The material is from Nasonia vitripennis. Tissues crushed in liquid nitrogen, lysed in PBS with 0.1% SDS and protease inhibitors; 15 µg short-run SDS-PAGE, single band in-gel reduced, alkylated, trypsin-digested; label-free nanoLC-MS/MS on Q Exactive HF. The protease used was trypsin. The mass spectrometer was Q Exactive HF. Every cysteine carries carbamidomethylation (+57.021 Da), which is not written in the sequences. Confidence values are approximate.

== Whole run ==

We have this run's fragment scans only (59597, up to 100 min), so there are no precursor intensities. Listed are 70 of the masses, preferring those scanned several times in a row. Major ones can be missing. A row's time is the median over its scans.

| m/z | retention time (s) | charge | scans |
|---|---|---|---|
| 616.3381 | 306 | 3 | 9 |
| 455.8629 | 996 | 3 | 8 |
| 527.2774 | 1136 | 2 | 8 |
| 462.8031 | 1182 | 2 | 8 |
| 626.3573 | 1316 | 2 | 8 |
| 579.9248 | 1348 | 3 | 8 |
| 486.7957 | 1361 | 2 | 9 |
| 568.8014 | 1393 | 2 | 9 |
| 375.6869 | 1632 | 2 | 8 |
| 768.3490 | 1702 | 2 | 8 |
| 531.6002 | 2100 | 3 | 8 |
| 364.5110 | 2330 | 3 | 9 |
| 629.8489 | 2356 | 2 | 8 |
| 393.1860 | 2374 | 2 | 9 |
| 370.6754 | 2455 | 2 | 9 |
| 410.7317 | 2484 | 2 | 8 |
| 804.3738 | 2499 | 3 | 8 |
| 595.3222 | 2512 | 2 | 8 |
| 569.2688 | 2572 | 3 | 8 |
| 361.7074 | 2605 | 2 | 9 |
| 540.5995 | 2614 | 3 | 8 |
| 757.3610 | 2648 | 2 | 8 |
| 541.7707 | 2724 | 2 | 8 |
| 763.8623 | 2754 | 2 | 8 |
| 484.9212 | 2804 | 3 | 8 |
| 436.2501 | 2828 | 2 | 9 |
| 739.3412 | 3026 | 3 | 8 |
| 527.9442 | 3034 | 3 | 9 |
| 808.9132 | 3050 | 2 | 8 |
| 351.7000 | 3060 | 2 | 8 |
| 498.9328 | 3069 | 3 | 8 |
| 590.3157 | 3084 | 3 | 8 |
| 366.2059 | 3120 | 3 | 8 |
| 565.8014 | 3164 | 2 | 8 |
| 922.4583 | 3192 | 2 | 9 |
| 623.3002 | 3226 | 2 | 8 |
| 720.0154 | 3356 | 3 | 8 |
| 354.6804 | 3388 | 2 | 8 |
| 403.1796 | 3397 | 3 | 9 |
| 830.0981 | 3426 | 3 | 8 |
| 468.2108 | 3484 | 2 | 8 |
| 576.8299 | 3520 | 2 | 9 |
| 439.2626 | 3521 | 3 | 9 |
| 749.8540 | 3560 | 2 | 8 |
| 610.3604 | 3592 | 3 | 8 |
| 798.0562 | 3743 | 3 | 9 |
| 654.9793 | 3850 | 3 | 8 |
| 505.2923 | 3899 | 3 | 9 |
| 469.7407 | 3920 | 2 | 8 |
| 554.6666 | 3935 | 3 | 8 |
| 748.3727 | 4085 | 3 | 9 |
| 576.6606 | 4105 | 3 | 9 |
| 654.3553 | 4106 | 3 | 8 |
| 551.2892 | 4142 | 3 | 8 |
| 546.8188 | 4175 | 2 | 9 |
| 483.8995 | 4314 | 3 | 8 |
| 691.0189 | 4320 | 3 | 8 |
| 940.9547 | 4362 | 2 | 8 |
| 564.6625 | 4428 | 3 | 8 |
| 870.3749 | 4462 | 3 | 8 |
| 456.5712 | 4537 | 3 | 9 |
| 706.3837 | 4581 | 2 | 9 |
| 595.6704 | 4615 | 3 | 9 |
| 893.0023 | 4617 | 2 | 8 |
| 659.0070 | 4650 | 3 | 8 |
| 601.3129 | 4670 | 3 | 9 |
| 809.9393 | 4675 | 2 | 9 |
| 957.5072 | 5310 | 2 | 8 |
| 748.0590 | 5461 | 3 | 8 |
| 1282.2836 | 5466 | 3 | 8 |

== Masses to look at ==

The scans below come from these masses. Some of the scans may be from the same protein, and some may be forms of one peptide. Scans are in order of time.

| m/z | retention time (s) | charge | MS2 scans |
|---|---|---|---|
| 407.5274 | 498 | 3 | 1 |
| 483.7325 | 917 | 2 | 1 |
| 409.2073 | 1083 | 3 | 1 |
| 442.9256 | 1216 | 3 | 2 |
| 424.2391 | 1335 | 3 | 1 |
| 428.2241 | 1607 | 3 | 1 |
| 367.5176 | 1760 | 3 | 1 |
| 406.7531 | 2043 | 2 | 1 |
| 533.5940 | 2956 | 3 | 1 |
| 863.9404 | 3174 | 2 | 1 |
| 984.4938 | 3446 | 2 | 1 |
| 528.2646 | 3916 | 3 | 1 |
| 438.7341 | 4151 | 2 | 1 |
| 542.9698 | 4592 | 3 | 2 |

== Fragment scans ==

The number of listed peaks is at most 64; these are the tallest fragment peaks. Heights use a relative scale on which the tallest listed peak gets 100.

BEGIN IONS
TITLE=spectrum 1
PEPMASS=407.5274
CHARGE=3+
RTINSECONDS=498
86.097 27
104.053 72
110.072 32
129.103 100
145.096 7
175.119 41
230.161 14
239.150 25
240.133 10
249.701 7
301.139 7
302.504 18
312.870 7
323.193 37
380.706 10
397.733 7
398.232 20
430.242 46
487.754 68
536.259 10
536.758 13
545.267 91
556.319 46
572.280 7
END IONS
Peak assignments:
175.119  y1
230.161  y3 2+
323.193  y5 2+
380.706  y6 2+
430.242  y7 2+
487.754  y8 2+
545.267  y9 2+
536.259  y9-H2O 2+
536.758  y9-NH3 2+
104.053  immonium M
Peptide: MDDVDADRKR, high

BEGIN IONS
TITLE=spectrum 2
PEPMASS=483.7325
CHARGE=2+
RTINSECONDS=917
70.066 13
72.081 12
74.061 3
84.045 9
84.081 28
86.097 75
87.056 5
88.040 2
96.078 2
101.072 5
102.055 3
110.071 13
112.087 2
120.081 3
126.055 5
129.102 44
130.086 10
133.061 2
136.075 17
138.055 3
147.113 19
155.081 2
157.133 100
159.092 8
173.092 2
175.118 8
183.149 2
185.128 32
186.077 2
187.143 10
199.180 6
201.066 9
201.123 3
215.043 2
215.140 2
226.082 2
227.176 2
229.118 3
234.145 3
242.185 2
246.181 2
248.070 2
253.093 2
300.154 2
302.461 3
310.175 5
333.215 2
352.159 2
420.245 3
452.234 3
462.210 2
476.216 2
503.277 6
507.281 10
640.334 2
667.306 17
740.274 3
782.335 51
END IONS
Peak assignments:
147.113  y1
246.181  y2
333.215  y3
420.245  y4
507.281  y5
667.306  y6
782.335  y7
185.128  b2
300.154  b3
129.102  y1-H2O
130.086  y1-NH3
157.133  a2
201.123  internal LD-CO
229.118  internal LD
248.070  internal CS
72.081  immonium V
84.081  immonium K-NH3
86.097  immonium L/I
88.040  immonium D
Peptide: ALDCSSSVK, high

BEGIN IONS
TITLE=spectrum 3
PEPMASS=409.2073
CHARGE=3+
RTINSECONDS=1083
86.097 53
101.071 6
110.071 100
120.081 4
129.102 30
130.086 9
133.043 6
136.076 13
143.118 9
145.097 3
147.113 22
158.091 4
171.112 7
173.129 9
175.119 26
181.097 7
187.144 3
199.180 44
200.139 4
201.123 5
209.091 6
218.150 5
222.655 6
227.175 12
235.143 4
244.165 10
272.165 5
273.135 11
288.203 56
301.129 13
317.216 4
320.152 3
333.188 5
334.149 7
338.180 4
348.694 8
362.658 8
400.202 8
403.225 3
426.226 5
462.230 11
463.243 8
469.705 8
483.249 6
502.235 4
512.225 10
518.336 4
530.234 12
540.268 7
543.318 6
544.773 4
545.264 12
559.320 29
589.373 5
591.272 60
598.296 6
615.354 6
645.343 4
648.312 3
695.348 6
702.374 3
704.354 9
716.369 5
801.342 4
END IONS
Peak assignments:
175.119  y1
288.203  y2
403.225  y3
559.320  y5
348.694  y6 2+
463.243  y9 2+
544.773  y10 2+
301.129  b2
530.234  b5
334.149  b6 2+
362.658  b7 2+
469.705  b9 2+
158.091  y1-NH3
512.225  b5-H2O
273.135  a2
502.235  a5
86.097  immonium L/I
110.071  immonium H
136.076  immonium Y
Peptide: HYASAHGVDLR, high

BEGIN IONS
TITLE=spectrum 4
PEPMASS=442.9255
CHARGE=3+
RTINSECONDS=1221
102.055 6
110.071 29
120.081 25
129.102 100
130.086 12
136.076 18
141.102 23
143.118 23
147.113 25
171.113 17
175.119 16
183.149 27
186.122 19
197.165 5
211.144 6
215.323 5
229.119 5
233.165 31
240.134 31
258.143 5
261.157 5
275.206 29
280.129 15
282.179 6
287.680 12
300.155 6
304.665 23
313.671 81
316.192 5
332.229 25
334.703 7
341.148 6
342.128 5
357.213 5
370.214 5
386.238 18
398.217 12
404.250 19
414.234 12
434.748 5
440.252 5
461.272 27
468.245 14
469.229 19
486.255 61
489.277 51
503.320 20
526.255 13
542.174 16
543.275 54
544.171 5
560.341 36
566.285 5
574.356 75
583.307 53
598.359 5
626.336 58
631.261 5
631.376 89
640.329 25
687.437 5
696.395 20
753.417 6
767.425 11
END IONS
Peak assignments:
147.113  y1
275.206  y2
503.320  y4
560.341  y5
767.425  b6
129.102  y1-H2O
130.086  y1-NH3
110.071  immonium H
120.081  immonium F
Peptide: HVRFQVGDIKK, low

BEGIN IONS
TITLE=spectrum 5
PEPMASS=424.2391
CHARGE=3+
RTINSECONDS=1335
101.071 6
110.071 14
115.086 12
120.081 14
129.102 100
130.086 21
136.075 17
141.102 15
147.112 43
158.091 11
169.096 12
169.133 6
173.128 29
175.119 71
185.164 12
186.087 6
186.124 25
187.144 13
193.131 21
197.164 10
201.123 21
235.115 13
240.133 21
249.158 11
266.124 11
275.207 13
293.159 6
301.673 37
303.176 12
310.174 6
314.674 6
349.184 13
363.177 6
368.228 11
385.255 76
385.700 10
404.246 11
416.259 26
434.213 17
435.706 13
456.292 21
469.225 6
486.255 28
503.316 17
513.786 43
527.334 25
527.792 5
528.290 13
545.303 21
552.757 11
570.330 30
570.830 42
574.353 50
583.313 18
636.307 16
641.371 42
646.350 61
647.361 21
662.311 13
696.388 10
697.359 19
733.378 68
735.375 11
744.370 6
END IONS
Peak assignments:
175.119  y1
385.255  y3
193.131  y3 2+
456.292  y4
527.334  y5
641.371  y6
169.096  b2
434.213  b4
744.370  b7
158.091  y1-NH3
368.228  y3-NH3
141.102  a2
240.133  internal AAP
363.177  internal PHQ
101.071  immonium Q
110.071  immonium H
Peptide: APHQPVNAAPLR, high

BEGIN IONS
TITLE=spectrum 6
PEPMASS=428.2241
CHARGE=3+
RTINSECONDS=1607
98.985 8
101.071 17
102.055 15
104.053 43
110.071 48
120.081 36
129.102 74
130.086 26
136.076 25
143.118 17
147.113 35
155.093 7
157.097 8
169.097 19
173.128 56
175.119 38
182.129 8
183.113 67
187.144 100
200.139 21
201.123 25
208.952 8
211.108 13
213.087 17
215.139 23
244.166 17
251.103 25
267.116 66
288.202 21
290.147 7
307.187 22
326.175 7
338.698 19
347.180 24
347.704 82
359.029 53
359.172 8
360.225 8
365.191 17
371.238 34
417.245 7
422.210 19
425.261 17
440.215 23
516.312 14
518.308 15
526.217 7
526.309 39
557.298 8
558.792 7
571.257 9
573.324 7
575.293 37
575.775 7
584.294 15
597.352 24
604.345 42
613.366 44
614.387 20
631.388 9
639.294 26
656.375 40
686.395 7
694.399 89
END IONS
Peak assignments:
175.119  y1
288.202  y2
425.261  y3
526.309  y4
597.352  y5
694.399  y6
347.704  y6 2+
338.698  y6-H2O 2+
211.108  b2-NH3
440.215  b4-H2O
571.257  b5-H2O
101.071  a1
200.139  a2
102.055  immonium E
104.053  immonium M
110.071  immonium H
Peptide: QVETMPATHIR, high

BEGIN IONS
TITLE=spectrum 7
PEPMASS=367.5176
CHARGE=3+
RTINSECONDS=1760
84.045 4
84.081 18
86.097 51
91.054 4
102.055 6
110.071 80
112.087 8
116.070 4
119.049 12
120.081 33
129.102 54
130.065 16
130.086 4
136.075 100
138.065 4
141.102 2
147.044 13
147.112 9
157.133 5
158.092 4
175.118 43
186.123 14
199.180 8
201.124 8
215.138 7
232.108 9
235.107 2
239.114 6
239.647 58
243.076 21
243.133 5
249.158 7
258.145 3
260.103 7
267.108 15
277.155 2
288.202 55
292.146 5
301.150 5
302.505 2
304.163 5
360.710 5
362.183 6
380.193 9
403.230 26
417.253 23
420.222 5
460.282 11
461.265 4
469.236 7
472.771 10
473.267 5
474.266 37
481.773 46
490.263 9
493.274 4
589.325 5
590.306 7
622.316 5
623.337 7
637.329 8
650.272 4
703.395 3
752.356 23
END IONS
Peak assignments:
175.118  y1
288.202  y2
403.230  y3
490.263  y4
637.329  y5
752.356  y6
469.236  y8 2+
158.092  y1-NH3
301.150  internal GKD
84.081  immonium K-NH3
86.097  immonium L/I
112.087  immonium R-NH3
120.081  immonium F
136.075  immonium Y
Peptide: YGKDFSDIR, high

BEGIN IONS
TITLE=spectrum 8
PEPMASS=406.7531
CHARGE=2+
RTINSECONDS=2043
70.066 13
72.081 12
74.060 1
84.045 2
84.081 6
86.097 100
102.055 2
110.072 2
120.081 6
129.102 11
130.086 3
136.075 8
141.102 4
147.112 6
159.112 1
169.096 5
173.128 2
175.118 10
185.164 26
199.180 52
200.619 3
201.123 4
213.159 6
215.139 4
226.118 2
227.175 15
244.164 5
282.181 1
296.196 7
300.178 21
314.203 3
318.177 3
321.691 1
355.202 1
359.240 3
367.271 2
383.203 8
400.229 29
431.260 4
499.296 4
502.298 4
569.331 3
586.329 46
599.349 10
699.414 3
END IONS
Peak assignments:
175.118  y1
400.229  y3
499.296  y4
586.329  y5
699.414  y6
227.175  b2
314.203  b3
383.203  y3-NH3
296.196  b3-H2O
199.180  a2
173.128  internal LS-CO
201.123  internal LS
226.118  internal PQ
70.066  immonium P
72.081  immonium V
84.045  immonium Q-NH3
86.097  immonium L/I
Peptide: LLSVPQR, high
Looks chimeric with: VIPALNGK (2+), giving y1 147.112, b2 213.159, y3 318.177, y4 431.260, y5 502.298, y6 599.349

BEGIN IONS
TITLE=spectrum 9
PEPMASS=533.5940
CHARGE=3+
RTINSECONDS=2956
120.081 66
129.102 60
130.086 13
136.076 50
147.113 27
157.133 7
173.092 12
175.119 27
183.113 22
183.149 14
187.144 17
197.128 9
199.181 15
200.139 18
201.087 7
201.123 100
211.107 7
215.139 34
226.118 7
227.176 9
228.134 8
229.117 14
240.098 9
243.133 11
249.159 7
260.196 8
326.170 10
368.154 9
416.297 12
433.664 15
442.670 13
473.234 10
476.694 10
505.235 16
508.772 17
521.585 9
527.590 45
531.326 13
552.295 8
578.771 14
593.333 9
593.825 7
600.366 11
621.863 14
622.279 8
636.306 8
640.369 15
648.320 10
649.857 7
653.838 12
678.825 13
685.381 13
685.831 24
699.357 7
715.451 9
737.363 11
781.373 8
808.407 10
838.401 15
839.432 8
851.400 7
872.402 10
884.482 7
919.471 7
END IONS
Peak assignments:
175.119  y1
872.402  y7
505.235  y8 2+
578.771  y9 2+
685.831  y11 2+
229.117  b2
473.234  b8 2+
737.363  y6-CH4SO
808.407  y7-CH4SO
653.838  y11-CH4SO 2+
211.107  b2-H2O
201.123  a2
527.590  precursor-H2O 3+
120.081  immonium F
Peptide: DITLFHAM(ox)DNLHR, high

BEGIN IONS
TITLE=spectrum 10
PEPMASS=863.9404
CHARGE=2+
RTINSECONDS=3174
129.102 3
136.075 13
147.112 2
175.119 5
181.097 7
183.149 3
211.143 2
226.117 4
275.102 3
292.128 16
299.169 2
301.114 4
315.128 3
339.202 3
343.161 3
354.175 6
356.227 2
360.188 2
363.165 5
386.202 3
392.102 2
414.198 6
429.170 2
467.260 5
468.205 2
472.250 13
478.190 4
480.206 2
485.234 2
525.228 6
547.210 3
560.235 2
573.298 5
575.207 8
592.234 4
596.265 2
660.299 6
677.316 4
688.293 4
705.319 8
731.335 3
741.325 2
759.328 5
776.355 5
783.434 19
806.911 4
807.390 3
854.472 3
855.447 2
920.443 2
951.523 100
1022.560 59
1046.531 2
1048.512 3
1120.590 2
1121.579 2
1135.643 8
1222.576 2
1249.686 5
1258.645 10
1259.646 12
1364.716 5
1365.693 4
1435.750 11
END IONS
Peak assignments:
175.119  y1
472.250  y4
573.298  y5
783.434  y7
854.472  y8
951.523  y9
1022.560  y10
1135.643  y11
1249.686  y12
1364.716  y13
1435.750  y14
292.128  b2
363.165  b3
478.190  b4
592.234  b5
705.319  b6
776.355  b7
467.260  y9-H2O 2+
275.102  b2-NH3
575.207  b5-NH3
688.293  b6-NH3
759.328  b7-NH3
183.149  internal PL-CO
211.143  internal PL
299.169  internal NIA
301.114  internal ADN
315.128  internal QAD
343.161  internal DNI
414.198  internal ADNI
429.170  internal QADN
136.075  immonium Y
Peptide: YQADNIAPAPLTPAER, high

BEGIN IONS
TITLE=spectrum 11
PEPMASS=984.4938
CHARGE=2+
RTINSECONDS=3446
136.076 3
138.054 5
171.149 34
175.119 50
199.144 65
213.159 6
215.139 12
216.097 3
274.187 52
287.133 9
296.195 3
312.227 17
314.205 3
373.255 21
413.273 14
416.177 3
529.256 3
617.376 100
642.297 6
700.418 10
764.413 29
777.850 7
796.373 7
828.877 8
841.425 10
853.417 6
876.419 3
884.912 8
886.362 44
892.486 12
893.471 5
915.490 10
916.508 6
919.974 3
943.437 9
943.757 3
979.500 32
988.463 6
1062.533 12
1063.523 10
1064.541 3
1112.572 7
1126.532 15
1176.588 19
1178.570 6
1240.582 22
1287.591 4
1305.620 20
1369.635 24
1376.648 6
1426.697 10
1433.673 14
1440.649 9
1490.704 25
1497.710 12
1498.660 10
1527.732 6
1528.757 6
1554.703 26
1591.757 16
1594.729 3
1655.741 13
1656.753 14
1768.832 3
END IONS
Peak assignments: none
Peptide: no reliable match
Several fragments fit a peptide of similar m/z: VVLTGGAENM(ox)SQM(ox)PFVVR (2+), giving y1 175.119, b2 199.144, y2 274.187, b3 312.227, y3 373.255, b4 413.273, y5 617.376, y6 764.413, y8 979.500, y9 1126.532, y10 1240.582, y14 1554.703, b15 1594.729, y15 1655.741, y16 1768.832

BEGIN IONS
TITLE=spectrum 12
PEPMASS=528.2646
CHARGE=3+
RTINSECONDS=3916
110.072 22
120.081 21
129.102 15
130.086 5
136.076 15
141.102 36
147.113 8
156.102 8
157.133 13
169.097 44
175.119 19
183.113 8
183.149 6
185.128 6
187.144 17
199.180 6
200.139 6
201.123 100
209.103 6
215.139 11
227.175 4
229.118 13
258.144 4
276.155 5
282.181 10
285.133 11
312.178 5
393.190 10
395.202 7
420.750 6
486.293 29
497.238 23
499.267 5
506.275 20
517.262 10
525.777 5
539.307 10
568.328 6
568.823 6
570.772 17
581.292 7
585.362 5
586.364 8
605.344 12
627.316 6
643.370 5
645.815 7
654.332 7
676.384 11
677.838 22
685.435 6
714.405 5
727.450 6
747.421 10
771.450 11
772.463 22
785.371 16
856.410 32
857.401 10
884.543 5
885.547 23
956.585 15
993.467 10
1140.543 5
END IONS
Compared with scan 9, the neutral mass is about 15.99 Da lighter. Recurring here: scan 9's b2 and y1. Shifted by that mass, divided by the ion's charge: that scan's y7 to 856.410, y8 2+ to 497.238, y9 2+ to 570.772, y11 2+ to 677.838.
Peak assignments:
175.119  y1
312.178  y2
539.307  y4
654.332  y5
785.371  y6
393.190  y6 2+
856.410  y7
993.467  y8
497.238  y8 2+
1140.543  y9
570.772  y9 2+
627.316  y10 2+
677.838  y11 2+
229.118  b2
201.123  a2
187.144  internal IT-CO
209.103  internal HA
215.139  internal IT
285.133  internal FH
499.267  internal TLFH
110.072  immonium H
120.081  immonium F
Peptide: DITLFHAMDNLHR, high

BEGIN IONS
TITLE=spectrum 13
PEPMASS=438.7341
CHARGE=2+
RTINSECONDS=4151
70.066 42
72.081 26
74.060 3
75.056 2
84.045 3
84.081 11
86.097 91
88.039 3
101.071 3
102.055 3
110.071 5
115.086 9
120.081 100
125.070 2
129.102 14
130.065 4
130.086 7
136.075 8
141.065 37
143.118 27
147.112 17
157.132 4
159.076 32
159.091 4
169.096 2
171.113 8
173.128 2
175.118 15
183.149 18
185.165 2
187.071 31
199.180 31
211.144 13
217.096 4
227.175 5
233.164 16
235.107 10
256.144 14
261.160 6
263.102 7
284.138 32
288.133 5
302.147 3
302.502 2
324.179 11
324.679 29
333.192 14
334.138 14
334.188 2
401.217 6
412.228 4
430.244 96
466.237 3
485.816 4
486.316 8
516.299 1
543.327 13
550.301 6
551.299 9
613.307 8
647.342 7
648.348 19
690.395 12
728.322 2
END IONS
Peak assignments:
147.112  y1
333.192  y2
430.244  y3
543.327  y4
690.395  y5
187.071  b2
334.138  b3
129.102  y1-H2O
130.086  y1-NH3
159.076  a2
183.149  internal LP-CO
211.144  internal LP
233.164  internal FL-CO
235.107  internal DF-CO
256.144  internal PW-CO
261.160  internal FL
263.102  internal DF
284.138  internal PW
70.066  immonium P
84.081  immonium K-NH3
86.097  immonium L/I
88.039  immonium D
120.081  immonium F
159.091  immonium W
Peptide: ADFLPWK, high

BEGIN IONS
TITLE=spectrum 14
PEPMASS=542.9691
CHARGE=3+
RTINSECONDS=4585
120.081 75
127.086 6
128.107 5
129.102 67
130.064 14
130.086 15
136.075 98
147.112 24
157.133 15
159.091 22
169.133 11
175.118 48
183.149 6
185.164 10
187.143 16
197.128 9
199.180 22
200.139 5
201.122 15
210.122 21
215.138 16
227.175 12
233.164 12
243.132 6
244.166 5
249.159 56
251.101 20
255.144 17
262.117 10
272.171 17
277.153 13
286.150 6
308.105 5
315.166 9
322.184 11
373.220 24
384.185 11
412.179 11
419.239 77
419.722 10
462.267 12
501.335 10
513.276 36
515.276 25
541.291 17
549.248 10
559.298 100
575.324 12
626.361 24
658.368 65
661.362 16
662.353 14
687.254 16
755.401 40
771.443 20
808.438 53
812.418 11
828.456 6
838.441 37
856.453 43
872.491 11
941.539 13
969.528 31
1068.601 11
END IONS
Peak assignments:
175.118  y1
272.171  y2
373.220  y3
559.298  y4
658.368  y5
771.443  y6
872.491  y7
513.276  b4
626.361  b5
755.401  b6
856.453  b7
969.528  b8
1068.601  b9
255.144  y2-NH3
541.291  y4-H2O
127.086  b2-NH3 2+
838.441  b7-H2O
419.722  b7-H2O 2+
828.456  a7
941.539  a8
159.091  immonium W
Peptide: RLQDLETLVWTPR, high

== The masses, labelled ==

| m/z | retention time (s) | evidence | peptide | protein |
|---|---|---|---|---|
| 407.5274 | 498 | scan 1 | MDDVDADRKR | Metastasis-associated protein MTA3 (A0A7M7H3X0) |
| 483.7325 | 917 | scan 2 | ALDCSSSVK | Metastasis-associated protein MTA3 (A0A7M7H3X0) |
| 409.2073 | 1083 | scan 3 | HYASAHGVDLR | Metastasis-associated protein MTA3 (A0A7M7H3X0) |
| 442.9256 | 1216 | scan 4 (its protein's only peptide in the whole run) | HVRFQVGDIKK (only a guess) | Protein kinase domain-containing protein (A0A7M7T738), if the peptide is right (rests on one peptide) |
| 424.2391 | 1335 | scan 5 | APHQPVNAAPLR | Metastasis-associated protein MTA3 (A0A7M7H3X0) |
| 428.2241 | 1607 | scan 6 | QVETMPATHIR | Metastasis-associated protein MTA3 (A0A7M7H3X0) |
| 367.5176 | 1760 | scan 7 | YGKDFSDIR | Metastasis-associated protein MTA3 (A0A7M7H3X0) |
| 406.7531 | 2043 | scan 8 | LLSVPQR | Metastasis-associated protein MTA3 (A0A7M7H3X0) |
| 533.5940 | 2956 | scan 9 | DITLFHAM(ox)DNLHR | Metastasis-associated protein MTA3 (A0A7M7H3X0) |
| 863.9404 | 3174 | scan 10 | YQADNIAPAPLTPAER | Metastasis-associated protein MTA3 (A0A7M7H3X0) |
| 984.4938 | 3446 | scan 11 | unknown | - |
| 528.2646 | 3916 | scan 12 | DITLFHAMDNLHR | Metastasis-associated protein MTA3 (A0A7M7H3X0) |
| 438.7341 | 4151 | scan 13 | ADFLPWK | Metastasis-associated protein MTA3 (A0A7M7H3X0) |
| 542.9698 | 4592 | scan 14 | RLQDLETLVWTPR | Metastasis-associated protein MTA3 (A0A7M7H3X0) |

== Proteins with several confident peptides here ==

- Scans 1, 2, 3, 5, 6, 7, 8, 9, 10, 12, 13 and 14: 11 peptides of Metastasis-associated protein MTA3 (A0A7M7H3X0). These scans cover residues 210-220, 270-285, 291-303, 327-335, 349-361, 404-419, 567-576, 615-625, 688-699 and 947-953 of its 965 residues.